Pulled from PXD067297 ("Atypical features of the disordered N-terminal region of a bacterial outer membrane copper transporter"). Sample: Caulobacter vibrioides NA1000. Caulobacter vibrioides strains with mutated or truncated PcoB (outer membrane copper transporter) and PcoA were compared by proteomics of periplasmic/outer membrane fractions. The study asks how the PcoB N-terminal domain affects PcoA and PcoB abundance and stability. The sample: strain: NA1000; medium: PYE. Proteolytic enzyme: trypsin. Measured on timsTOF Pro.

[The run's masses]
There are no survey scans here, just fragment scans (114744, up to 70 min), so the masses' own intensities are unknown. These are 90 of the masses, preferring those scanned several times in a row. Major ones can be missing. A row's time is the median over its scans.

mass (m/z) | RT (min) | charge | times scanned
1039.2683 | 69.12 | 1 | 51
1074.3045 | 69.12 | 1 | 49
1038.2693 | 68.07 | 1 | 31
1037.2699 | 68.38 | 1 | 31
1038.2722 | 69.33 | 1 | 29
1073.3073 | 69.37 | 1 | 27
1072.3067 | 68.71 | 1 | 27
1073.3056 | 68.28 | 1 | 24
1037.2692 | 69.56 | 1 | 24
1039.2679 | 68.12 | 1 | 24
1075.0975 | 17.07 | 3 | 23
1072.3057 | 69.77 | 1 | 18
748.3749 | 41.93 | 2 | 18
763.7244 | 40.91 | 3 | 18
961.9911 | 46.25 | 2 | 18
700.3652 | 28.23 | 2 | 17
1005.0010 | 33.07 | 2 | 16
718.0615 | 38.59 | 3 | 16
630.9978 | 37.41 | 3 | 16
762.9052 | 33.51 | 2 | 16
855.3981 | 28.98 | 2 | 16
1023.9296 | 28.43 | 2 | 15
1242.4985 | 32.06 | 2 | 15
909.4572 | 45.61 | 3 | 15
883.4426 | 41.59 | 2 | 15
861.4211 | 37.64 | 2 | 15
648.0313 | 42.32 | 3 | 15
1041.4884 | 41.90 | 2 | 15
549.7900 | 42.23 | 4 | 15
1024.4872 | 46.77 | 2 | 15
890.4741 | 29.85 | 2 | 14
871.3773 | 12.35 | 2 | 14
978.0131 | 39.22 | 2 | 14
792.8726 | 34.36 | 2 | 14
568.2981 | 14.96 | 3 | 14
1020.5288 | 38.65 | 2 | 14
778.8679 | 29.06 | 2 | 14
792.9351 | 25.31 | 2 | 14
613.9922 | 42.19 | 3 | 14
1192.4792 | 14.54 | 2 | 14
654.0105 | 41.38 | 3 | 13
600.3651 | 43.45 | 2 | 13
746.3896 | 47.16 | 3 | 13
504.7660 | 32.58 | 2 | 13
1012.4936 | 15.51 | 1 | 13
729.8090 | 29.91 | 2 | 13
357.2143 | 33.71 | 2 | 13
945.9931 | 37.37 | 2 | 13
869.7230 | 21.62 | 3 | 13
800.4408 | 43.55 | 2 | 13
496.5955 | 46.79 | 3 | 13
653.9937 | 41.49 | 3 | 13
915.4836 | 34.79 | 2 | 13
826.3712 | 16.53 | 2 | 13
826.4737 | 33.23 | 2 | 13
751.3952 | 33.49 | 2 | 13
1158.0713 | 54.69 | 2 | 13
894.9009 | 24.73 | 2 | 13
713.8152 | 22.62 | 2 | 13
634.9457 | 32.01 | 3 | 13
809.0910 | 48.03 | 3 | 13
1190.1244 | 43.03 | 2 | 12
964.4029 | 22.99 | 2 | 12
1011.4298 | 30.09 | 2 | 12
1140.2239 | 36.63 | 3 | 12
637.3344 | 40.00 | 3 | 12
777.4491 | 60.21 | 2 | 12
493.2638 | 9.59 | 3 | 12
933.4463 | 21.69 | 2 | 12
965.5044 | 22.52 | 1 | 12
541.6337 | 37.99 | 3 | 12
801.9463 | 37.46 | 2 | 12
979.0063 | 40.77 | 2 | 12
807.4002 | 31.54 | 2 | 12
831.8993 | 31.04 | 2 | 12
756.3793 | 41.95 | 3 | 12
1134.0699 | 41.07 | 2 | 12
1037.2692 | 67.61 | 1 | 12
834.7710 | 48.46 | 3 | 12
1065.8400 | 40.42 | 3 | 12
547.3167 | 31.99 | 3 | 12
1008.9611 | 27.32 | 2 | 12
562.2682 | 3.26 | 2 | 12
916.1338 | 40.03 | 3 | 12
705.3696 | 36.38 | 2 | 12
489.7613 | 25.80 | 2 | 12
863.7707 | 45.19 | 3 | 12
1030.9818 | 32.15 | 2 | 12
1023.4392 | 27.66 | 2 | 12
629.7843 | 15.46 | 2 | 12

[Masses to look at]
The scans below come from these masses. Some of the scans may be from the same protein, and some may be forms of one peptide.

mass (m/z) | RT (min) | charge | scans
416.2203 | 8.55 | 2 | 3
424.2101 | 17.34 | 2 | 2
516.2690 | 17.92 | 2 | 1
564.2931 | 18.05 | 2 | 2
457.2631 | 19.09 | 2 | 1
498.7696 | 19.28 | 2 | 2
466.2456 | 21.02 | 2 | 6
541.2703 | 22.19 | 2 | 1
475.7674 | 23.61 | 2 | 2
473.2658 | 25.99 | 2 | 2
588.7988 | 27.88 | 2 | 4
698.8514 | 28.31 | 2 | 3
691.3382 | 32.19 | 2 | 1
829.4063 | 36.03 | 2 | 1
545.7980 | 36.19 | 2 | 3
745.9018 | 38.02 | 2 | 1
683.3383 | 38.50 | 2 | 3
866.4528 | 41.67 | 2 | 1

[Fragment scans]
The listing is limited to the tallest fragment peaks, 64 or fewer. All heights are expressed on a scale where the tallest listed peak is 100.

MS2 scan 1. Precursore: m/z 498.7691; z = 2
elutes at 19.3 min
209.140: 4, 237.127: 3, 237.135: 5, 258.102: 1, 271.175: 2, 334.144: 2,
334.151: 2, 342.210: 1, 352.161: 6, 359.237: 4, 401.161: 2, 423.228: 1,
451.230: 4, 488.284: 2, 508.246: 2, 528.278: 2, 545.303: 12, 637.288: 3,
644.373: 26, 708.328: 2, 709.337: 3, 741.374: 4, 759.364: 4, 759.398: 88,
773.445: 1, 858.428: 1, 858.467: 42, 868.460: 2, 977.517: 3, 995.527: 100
Assignment: HVDVGEALR isolated at M+1
How sure: 0.90
Marked peaks:
| m/z | ion |
|---|---|
| 995.527 | precursor |
| 759.398 | y(7) |
| 858.467 | y(8) |
| 644.373 | y(6) |
| 545.303 | y(5) |
| 352.161 | b(3) |
| 237.135 | b(2) |
| 209.140 | a(2) |
| 451.230 | b(4) |
| 359.237 | y(3) |
| 709.337 | b(7) M+1 |
| 637.288 | b(6) |
| 708.328 | b(7) |
| 528.278 | y(5)-NH3 |
| 334.151 | b(3)-H2O |
| 508.246 | b(5) |
| 271.175 | y(2)-NH3 |
| 488.284 | y(4) |
| 342.210 | y(3)-NH3 |

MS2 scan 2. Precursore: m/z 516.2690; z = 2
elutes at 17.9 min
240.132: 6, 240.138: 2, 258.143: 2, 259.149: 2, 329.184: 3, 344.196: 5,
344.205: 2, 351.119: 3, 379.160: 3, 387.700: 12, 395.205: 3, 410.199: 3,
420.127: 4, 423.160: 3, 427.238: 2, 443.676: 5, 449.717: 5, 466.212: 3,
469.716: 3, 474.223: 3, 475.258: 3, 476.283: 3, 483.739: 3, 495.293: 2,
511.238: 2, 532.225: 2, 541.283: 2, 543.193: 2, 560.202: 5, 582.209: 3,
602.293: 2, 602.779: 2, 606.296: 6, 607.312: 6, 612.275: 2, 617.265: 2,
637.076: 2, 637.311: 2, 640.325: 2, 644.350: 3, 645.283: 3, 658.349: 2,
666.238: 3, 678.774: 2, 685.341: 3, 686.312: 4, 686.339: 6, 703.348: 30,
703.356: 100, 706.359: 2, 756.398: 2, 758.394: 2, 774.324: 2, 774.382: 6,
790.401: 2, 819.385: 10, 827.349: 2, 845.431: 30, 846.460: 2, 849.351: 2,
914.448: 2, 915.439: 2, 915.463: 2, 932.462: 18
Assignment: VSAAPMNSVR
How sure: 0.99
Marked peaks:
| m/z | ion |
|---|---|
| 703.356 | y(6) |
| 845.431 | y(8) |
| 932.462 | y(9) |
| 387.700 | y(7) 2+ |
| 606.296 | y(5) |
| 240.132 | b(3)-H2O |
| 686.339 | y(6)-NH3 |
| 774.382 | y(7) |
| 344.196 | y(3)-NH3 |
| 475.258 | y(4) |
| 329.184 | b(4) |
| 685.341 | y(6)-H2O |
| 258.143 | b(3) |
| 915.439 | y(9)-NH3 |
| 914.448 | y(9)-H2O |

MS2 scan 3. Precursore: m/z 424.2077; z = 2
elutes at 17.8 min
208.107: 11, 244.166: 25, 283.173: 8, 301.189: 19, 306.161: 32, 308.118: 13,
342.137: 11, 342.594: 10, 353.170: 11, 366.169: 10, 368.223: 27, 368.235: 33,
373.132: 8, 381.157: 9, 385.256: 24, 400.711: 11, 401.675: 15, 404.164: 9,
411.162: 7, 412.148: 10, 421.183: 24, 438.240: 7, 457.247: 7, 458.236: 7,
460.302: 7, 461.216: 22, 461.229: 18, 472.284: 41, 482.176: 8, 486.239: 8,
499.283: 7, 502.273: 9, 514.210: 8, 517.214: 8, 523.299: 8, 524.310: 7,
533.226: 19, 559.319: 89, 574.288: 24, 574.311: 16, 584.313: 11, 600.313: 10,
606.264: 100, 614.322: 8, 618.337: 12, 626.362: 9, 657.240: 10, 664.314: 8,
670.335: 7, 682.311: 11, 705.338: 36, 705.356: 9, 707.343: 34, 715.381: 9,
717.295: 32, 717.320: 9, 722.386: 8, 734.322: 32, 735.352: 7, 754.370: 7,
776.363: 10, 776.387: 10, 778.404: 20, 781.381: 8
Assignment: AAMLC(cam)GPK
How sure: 0.90
Marked peaks:
| m/z | ion |
|---|---|
| 705.338 | y(6) |
| 244.166 | y(2) |
| 461.216 | y(4) |
| 301.189 | y(3) |
| 574.311 | y(5) |
| 353.170 | y(6) 2+ |
| 776.387 | y(7) |

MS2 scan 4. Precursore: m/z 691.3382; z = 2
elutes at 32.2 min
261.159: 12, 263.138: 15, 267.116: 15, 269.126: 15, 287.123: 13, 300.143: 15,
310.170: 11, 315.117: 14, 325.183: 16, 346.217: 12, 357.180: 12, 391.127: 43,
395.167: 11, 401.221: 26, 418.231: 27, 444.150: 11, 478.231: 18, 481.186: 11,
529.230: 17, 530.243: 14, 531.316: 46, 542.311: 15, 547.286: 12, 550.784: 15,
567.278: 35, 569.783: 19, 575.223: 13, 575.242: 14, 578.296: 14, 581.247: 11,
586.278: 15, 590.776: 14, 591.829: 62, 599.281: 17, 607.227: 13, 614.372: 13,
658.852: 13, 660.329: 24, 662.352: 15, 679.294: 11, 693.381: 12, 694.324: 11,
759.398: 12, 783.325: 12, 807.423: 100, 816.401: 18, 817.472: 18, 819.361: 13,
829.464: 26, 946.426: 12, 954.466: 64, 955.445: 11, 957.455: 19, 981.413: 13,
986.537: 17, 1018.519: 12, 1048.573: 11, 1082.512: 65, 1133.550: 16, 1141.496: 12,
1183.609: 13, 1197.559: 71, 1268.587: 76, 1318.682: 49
Assignment: LADGAM(ox)FEIEAAK
How sure: 0.99
Marked peaks:
| m/z | ion |
|---|---|
| 807.423 | y(7) |
| 1268.587 | y(12) |
| 1197.559 | y(11) |
| 1082.512 | y(10) |
| 954.466 | y(8) |
| 531.316 | y(5) |
| 391.127 | int. DGAM(ox) |
| 567.278 | y(11)-CH4SO 2+ |
| 418.231 | y(4) |
| 599.281 | y(11) 2+ |
| 1133.550 | y(11)-CH4SO |
| 575.242 | b(6) |
| 1018.519 | y(10)-CH4SO |
| 357.180 | b(4) |
| 946.426 | b(9)-H2O |

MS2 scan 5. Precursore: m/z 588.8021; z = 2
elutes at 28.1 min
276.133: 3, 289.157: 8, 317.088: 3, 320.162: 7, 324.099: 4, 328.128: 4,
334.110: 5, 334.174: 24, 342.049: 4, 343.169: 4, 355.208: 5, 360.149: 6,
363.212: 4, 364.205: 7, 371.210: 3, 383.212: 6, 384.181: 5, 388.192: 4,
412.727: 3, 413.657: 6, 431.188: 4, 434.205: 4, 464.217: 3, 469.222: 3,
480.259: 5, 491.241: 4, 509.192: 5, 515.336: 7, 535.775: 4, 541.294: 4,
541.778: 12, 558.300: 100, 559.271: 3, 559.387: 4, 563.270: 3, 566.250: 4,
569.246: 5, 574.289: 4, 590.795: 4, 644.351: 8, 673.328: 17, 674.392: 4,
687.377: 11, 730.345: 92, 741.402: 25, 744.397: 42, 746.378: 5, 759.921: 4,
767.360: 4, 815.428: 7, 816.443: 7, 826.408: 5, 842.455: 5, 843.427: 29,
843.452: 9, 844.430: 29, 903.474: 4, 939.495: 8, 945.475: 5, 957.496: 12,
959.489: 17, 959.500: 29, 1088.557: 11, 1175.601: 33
Assignment: GYILGDPTQGR
How sure: 0.99
Marked peaks:
| m/z | ion |
|---|---|
| 558.300 | y(5) |
| 730.345 | y(7) |
| 844.430 | y(8) M+1 |
| 843.427 | y(8) |
| 334.174 | b(3) |
| 673.328 | y(6) |
| 939.495 | y(9)-NH3 |
| 945.475 | b(9) |
| 826.408 | y(8)-NH3 |
| 343.169 | y(3)-NH3 |

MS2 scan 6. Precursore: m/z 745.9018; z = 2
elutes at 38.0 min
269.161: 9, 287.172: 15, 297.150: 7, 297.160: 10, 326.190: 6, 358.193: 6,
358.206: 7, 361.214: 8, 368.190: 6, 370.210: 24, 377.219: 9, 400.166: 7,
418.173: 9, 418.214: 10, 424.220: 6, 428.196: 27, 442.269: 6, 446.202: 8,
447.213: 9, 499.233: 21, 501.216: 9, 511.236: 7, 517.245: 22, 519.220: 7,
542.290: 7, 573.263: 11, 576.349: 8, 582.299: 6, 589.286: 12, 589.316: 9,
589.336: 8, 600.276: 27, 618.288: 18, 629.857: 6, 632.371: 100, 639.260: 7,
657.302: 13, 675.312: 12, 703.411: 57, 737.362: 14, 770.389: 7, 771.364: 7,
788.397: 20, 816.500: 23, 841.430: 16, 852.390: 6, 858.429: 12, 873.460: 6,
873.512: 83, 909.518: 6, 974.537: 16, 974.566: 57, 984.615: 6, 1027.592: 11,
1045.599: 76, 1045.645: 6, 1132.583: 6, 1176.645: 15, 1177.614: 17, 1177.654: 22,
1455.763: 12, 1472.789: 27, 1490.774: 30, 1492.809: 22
Assignment: GGTVMATGLAGTIVSR
How sure: 0.99
Marked peaks:
| m/z | ion |
|---|---|
| 632.371 | y(6) |
| 873.512 | y(9) |
| 1045.599 | y(11) |
| 974.566 | y(10) |
| 703.411 | y(7) |
| 428.196 | b(5)-H2O |
| 600.276 | b(7)-H2O |
| 816.500 | y(8) |
| 517.245 | b(6) |
| 1177.654 | y(12) M+1 |
| 499.233 | b(6)-H2O |
| 788.397 | b(9) |
| 618.288 | b(7) |
| 841.430 | b(10)-H2O |
| 1176.645 | y(12) |
| 657.302 | b(8)-H2O |
| 675.312 | b(8) |
| 1027.592 | y(11)-H2O |
| 297.160 | b(4)-H2O |
| 418.214 | a(5) |
| 446.202 | b(5) |
| 361.214 | y(3) |
| 770.389 | b(9)-H2O |
| 629.857 | y(13)-NH3 2+ |

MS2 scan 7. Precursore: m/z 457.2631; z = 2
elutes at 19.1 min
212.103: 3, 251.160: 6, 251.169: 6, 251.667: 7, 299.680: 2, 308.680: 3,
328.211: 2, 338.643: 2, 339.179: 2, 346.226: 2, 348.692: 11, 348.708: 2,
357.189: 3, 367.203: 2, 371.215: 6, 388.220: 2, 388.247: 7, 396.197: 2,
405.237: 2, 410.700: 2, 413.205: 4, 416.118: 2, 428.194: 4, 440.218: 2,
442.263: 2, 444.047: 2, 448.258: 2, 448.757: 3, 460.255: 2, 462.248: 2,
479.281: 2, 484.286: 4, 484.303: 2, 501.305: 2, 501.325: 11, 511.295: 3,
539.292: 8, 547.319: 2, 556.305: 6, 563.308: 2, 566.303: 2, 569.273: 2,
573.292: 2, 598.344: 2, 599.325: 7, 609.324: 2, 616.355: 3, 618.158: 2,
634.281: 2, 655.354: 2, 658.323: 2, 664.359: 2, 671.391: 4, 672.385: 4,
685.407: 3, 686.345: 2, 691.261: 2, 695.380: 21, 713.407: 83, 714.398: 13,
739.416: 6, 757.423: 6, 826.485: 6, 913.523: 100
Assignment: SLPDIGRR
How sure: 0.99
Marked peaks:
| m/z | ion |
|---|---|
| 913.523 | precursor |
| 713.407 | y(6) |
| 501.325 | y(4) |
| 348.692 | y(6)-NH3 2+ |
| 539.292 | int. PDIGR |
| 388.247 | y(3) |
| 599.325 | y(5)-NH3 |
| 251.169 | y(4) 2+ |
| 826.485 | y(7) |
| 371.215 | y(3)-NH3 |
| 739.416 | b(7) |
| 413.205 | b(4) |
| 616.355 | y(5) |
| 448.757 | precursor-NH3 2+ |
| 308.680 | y(5) 2+ |
| 299.680 | y(5)-H2O 2+ |
| 448.258 | precursor-H2O 2+ |
| 405.237 | y(7)-NH3 2+ |
| 598.344 | y(5)-H2O |
| 484.303 | y(4)-NH3 |

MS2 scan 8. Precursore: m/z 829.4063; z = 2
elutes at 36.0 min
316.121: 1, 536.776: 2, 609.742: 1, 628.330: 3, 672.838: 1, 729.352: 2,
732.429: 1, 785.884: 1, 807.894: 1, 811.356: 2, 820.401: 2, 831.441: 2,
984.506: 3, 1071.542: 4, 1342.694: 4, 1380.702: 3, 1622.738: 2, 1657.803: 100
Assignment: AEDSALSHDLETLTR
How sure: 0.99
Marked peaks:
| m/z | ion |
|---|---|
| 1657.803 | precursor |
| 1071.542 | y(9) |
| 1342.694 | y(12) |
| 984.506 | y(8) |
| 628.330 | y(11) 2+ |
| 729.352 | y(13) 2+ |
| 811.356 | b(8) |
| 820.401 | precursor-H2O 2+ |
| 732.429 | y(6) |

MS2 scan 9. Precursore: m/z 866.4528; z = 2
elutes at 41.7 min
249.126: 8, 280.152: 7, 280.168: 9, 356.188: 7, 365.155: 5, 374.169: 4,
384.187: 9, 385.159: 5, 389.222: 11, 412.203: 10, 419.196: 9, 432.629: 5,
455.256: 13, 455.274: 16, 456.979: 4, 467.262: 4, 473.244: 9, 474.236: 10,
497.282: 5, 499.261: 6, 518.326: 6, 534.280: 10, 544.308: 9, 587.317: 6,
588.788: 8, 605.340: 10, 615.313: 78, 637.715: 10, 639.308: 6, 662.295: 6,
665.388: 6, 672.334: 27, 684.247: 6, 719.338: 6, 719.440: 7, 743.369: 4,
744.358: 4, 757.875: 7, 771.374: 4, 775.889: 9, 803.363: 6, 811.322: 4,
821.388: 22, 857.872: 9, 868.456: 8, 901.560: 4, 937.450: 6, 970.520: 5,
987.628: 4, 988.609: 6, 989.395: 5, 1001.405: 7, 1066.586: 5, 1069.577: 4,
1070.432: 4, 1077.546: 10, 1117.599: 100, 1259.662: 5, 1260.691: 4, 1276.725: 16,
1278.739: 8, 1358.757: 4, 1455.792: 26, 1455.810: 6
Assignment: FEPVAAPPGYLSGISAR
How sure: 0.90
Marked peaks:
| m/z | ion |
|---|---|
| 1117.599 | y(11) |
| 615.313 | b(6) |
| 1455.792 | y(15) |
| 473.244 | b(4) |
| 249.126 | a(2) |
| 587.317 | a(6) |
| 1259.662 | y(13) |
| 374.169 | b(3) |
| 1358.757 | y(14) |
Apparently also in the isolation window: VVAGGAPLPLIAPANDQK [z=2] - y(6) 672.334, y(7) 743.369, y(10) 1066.586, y(12) 1276.725

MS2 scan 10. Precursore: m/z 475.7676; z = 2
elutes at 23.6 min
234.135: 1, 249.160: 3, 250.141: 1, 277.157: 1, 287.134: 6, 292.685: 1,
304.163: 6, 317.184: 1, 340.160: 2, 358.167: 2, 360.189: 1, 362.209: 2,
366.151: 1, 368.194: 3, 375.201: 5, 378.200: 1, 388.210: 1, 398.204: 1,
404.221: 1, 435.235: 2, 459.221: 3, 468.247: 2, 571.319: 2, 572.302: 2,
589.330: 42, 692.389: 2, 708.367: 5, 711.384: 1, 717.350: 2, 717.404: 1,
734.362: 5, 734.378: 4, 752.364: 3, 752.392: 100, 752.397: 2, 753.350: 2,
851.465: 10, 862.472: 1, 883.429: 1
Assignment: VVYLTAER
How sure: 0.99
Marked peaks:
| m/z | ion |
|---|---|
| 752.392 | y(6) |
| 589.330 | y(5) |
| 851.465 | y(7) |
| 287.134 | y(2)-NH3 |
| 304.163 | y(2) |
| 375.201 | y(3) |
| 734.378 | y(6)-H2O |
| 249.160 | int. YL-CO |
| 459.221 | y(4)-NH3 |
| 368.194 | y(6)-NH3 2+ |
| 362.209 | b(3) |
| 572.302 | y(5)-NH3 |
| 571.319 | y(5)-H2O |
| 277.157 | int. YL |

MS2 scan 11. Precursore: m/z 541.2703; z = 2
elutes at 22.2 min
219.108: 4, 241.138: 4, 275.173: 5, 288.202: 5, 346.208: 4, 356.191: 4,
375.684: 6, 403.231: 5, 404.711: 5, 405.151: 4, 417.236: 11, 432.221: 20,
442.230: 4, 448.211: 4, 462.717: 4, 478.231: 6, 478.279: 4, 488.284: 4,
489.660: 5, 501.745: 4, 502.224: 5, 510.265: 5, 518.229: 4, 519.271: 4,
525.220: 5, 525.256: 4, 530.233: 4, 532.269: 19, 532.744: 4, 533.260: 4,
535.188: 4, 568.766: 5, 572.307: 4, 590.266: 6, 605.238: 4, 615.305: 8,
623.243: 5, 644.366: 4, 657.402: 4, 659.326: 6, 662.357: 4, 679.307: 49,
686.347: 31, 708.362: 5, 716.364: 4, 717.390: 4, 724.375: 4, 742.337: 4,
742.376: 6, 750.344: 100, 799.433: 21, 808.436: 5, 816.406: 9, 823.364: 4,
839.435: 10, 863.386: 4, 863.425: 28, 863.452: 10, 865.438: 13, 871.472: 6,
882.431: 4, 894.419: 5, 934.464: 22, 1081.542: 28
Assignment: FAIAM(ox)DAAQK
How sure: 0.99
Marked peaks:
| m/z | ion |
|---|---|
| 750.344 | y(7) |
| 679.307 | y(6) |
| 686.347 | y(7)-CH4SO |
| 863.425 | y(8) |
| 934.464 | y(9) |
| 799.433 | y(8)-CH4SO |
| 432.221 | y(8) 2+ |
| 532.269 | y(5) |
| 615.305 | y(6)-CH4SO |
| 275.173 | y(2) |
| 403.231 | b(4) |
| 346.208 | y(3) |

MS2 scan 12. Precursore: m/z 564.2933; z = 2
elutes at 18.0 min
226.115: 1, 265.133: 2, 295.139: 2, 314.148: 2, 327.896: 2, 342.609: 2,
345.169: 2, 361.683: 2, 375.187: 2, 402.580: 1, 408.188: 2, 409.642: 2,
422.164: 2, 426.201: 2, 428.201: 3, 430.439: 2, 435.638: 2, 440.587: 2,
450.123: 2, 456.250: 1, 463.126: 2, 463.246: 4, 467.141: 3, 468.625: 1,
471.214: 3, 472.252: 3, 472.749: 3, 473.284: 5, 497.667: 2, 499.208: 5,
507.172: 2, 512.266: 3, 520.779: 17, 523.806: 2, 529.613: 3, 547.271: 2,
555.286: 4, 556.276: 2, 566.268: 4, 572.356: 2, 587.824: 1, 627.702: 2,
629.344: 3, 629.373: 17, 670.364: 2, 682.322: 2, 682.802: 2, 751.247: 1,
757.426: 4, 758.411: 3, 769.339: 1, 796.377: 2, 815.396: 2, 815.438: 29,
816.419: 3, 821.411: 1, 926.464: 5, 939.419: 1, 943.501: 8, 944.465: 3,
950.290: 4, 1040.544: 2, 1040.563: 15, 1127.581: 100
Assignment: SPQGEGVNLAR
How sure: 0.99
Marked peaks:
| m/z | ion |
|---|---|
| 1127.581 | precursor |
| 815.438 | y(8) |
| 629.373 | y(6) |
| 520.779 | y(10) 2+ |
| 943.501 | y(9) |
| 926.464 | y(9)-NH3 |
| 473.284 | y(4) |
| 499.208 | b(5) |
| 555.286 | precursor-H2O 2+ |
| 463.246 | y(9)-H2O 2+ |
| 472.252 | y(9) 2+ |
| 758.411 | y(7) |
| 512.266 | y(10)-NH3 2+ |
| 572.356 | y(5) |
| 295.139 | b(3)-H2O |
| 1040.544 | y(10) |
| 769.339 | b(8) |
| 456.250 | y(4)-NH3 |

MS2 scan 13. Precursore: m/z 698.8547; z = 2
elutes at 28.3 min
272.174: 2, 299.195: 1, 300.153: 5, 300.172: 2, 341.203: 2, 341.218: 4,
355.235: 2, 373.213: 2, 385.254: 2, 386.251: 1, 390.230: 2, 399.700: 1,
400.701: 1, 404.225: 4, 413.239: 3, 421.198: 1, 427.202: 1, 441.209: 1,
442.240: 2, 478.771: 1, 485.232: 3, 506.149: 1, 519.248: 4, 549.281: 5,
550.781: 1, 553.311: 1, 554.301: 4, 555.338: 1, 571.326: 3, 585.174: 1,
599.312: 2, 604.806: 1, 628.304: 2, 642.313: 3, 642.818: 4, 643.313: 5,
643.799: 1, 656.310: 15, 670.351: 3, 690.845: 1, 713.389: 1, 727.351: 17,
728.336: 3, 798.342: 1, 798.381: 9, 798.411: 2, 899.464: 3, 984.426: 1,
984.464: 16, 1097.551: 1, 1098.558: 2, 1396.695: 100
Assignment: IGELWAAHDATGR
How sure: 0.99
Marked peaks:
| m/z | ion |
|---|---|
| 1396.695 | precursor |
| 727.351 | y(7) |
| 984.464 | y(9) |
| 656.310 | y(6) |
| 798.381 | y(8) |
| 300.153 | b(3) |
| 549.281 | y(10) 2+ |
| 519.248 | y(5) |
| 404.225 | y(4) |
| 642.818 | y(12) 2+ M+1 |
| 642.313 | y(12) 2+ |
| 670.351 | b(6) |
| 571.326 | a(5) |
| 413.239 | b(4) |
| 599.312 | b(5) |
| 1098.558 | y(10) M+1 |
| 1097.551 | y(10) |
| 399.700 | y(8) 2+ |
| 604.806 | y(11)-H2O 2+ |

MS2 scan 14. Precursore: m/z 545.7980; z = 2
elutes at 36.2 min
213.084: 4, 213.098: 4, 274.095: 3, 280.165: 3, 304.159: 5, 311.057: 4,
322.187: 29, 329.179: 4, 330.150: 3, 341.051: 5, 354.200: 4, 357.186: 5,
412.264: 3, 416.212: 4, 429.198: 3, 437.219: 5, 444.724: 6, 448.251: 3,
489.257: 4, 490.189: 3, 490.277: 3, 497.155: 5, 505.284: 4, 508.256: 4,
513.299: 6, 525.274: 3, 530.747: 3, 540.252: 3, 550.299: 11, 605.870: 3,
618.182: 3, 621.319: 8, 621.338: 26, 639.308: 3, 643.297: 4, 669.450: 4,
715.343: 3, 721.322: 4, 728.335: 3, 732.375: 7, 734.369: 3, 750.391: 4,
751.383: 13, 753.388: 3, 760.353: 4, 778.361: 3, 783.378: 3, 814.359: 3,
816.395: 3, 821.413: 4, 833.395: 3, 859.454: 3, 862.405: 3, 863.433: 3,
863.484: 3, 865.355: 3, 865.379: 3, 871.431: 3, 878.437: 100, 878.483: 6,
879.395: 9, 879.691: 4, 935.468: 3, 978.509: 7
Assignment: IVGAEALDFR
How sure: 0.99
Marked peaks:
| m/z | ion |
|---|---|
| 878.437 | y(8) |
| 322.187 | y(2) |
| 621.338 | y(5) |
| 550.299 | y(4) |
| 732.375 | y(6)-H2O |
| 437.219 | y(3) |
| 821.413 | y(7) |
| 489.257 | y(9) 2+ |
| 750.391 | y(6) |
| 429.198 | int. EALD |

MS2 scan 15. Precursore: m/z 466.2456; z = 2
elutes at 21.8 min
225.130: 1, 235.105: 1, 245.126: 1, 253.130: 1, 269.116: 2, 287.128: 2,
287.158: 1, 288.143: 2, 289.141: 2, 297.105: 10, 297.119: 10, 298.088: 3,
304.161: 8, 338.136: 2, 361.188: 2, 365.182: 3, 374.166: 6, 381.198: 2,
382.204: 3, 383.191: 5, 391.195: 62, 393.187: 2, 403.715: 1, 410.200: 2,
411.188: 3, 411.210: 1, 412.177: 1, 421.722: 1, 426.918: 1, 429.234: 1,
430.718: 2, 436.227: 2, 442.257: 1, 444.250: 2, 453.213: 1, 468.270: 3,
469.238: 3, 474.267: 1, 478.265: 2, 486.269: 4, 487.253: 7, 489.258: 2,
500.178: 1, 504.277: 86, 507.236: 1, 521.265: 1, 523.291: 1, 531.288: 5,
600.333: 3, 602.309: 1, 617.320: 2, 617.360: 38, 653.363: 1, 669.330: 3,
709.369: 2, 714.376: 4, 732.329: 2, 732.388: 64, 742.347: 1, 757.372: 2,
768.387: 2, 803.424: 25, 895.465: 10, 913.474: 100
Assignment: QADLLSER
How sure: 0.99
Marked peaks:
| m/z | ion |
|---|---|
| 504.277 | y(4) |
| 732.388 | y(6) |
| 391.195 | y(3) |
| 617.360 | y(5) |
| 803.424 | y(7) |
| 297.119 | b(3)-H2O |
| 304.161 | y(2) |
| 487.253 | y(4)-NH3 |
| 374.166 | y(3)-NH3 |
| 486.269 | y(4)-H2O |
| 714.376 | y(6)-H2O |
| 600.333 | y(5)-NH3 |
| 411.188 | b(4)-NH3 |
| 410.200 | b(4)-H2O |
| 757.372 | b(7) |
| 429.234 | int. DLLS |
| 523.291 | b(5)-H2O |

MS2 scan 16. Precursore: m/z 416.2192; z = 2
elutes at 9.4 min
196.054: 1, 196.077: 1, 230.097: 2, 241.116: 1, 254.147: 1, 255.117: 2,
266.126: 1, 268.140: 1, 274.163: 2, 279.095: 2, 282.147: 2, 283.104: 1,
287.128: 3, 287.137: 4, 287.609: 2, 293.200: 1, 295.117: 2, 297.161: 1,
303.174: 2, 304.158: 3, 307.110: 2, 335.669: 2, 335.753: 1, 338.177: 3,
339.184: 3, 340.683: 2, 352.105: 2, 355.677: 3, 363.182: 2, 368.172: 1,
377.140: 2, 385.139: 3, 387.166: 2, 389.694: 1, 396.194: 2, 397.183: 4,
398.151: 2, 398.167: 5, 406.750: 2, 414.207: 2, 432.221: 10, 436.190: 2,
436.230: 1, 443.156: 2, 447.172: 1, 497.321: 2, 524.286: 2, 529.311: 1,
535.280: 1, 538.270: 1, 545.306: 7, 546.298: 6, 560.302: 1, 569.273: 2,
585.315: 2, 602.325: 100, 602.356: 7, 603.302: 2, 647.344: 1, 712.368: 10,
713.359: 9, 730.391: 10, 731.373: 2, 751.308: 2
Assignment: TQGLQER
How sure: 0.99
Marked peaks:
| m/z | ion |
|---|---|
| 602.325 | y(5) |
| 730.391 | y(6) |
| 432.221 | y(3) |
| 712.368 | y(6)-H2O |
| 713.359 | y(6)-NH3 |
| 545.306 | y(4) |
| 287.137 | b(3) |
| 304.158 | y(2) |
| 414.207 | y(3)-H2O |

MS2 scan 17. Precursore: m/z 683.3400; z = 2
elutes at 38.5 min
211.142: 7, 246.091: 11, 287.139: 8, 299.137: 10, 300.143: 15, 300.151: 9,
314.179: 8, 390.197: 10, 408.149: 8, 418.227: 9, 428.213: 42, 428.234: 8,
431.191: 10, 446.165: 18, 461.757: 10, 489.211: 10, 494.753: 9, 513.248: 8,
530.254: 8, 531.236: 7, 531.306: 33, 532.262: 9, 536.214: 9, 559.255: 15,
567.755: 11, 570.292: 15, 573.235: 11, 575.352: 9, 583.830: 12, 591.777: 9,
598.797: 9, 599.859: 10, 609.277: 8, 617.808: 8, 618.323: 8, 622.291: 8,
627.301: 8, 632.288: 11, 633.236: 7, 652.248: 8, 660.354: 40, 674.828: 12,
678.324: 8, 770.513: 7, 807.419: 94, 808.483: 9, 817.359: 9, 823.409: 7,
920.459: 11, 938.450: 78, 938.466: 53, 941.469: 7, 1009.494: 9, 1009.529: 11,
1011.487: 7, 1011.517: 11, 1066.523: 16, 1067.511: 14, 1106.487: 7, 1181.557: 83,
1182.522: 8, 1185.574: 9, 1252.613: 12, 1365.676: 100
Relative to scan 4, the neutral mass is about 16.00 Da lighter. Shared peaks include that scan's y(4), y(5) and y(7). Moved by the same mass: scan 4's b(6) to 559.255, y(8) to 938.466, y(10) to 1066.523, y(11) to 1181.557.
Assignment: LADGAMFEIEAAK
How sure: 0.99
Marked peaks:
| m/z | ion |
|---|---|
| 1365.676 | precursor |
| 807.419 | y(7) |
| 1181.557 | y(11) |
| 938.466 | y(8) |
| 428.213 | b(5) |
| 660.354 | y(6) |
| 531.306 | y(5) |
| 1066.523 | y(10) |
| 559.255 | b(6) |
| 674.828 | precursor-NH3 2+ |
| 920.459 | y(8)-H2O |
| 300.151 | b(3) |
| 817.359 | b(8)-H2O |
| 418.227 | y(4) |
| 1009.494 | y(9) |

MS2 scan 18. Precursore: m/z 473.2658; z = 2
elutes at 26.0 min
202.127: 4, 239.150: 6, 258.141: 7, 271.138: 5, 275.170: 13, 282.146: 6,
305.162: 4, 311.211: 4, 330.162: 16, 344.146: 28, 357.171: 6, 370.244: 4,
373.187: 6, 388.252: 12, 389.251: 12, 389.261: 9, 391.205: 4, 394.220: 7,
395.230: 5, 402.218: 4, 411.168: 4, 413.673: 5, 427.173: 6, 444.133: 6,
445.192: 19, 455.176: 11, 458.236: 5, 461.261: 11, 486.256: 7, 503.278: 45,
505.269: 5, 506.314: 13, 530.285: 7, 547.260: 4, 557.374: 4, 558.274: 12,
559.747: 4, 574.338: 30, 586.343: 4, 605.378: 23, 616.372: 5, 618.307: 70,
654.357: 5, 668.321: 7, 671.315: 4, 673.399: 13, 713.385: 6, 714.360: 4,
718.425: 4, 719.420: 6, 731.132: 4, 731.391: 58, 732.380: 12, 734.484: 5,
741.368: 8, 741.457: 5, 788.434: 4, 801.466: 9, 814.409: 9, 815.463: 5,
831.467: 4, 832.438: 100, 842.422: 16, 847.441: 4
Assignment: ITIDDIQK
How sure: 0.99
Marked peaks:
| m/z | ion |
|---|---|
| 832.438 | y(7) |
| 618.307 | y(5) |
| 731.391 | y(6) |
| 503.278 | y(4) |
| 344.146 | int. IDD |
| 445.192 | int. TIDD |
| 330.162 | int. TID |
| 275.170 | y(2) |
| 388.252 | y(3) |
| 558.274 | b(5) |
| 258.141 | y(2)-NH3 |
| 486.256 | y(4)-NH3 |
| 713.385 | y(6)-H2O |
| 370.244 | y(3)-H2O |
| 714.360 | y(6)-NH3 |

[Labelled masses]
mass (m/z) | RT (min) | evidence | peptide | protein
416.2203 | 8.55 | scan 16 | TQGLQER | dnaA
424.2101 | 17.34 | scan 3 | AAMLC(cam)GPK | Photosystem II stability/assembly factor-like protein (A0A0H3C720)
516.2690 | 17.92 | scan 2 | VSAAPMNSVR | Photosystem II stability/assembly factor-like protein (A0A0H3C720)
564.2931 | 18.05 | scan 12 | SPQGEGVNLAR | Photosystem II stability/assembly factor-like protein (A0A0H3C720)
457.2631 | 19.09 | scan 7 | SLPDIGRR | dnaA
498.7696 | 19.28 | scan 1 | HVDVGEALR isolated at M+1 | hpf
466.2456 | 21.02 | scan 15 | QADLLSER | dnaA
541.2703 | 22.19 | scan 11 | FAIAM(ox)DAAQK | Outer membrane protein (A0A0H3CFM0)
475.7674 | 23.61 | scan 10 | VVYLTAER | dnaA
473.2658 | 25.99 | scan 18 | ITIDDIQK | dnaA
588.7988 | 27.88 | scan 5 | GYILGDPTQGR | Photosystem II stability/assembly factor-like protein (A0A0H3C720)
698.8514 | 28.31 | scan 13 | IGELWAAHDATGR | dnaA
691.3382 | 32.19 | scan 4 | LADGAM(ox)FEIEAAK | Outer membrane protein (A0A0H3CFM0)
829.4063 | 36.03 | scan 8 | AEDSALSHDLETLTR | dnaA
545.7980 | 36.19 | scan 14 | IVGAEALDFR | Photosystem II stability/assembly factor-like protein (A0A0H3C720)
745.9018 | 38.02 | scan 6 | GGTVMATGLAGTIVSR | Photosystem II stability/assembly factor-like protein (A0A0H3C720)
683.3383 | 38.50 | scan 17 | LADGAMFEIEAAK | Outer membrane protein (A0A0H3CFM0)
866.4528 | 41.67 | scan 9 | FEPVAAPPGYLSGISAR | Photosystem II stability/assembly factor-like protein (A0A0H3C720)

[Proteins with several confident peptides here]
- Scans 2, 3, 5, 6, 9, 12 and 14: 7 peptides of Photosystem II stability/assembly factor-like protein (CCNA_00534, A0A0H3C720). These scans cover residues 73-82, 139-149, 252-262, 270-302, 310-319 and 325-332 of its 340 residues.
- Scans 4, 11 and 17: 2 peptides of Outer membrane protein (CCNA_03678, A0A0H3CFM0). These scans cover residues 64-76 and 90-99 of its 208 residues.
- Scans 7, 8, 10, 13, 15, 16 and 18: 7 peptides of Chromosomal replication initiator protein DnaA (dnaA, B8GWW5). These scans cover residues 81-93, 146-152, 215-222, 397-404, 414-421, 444-451 and 472-486 of its 490 residues.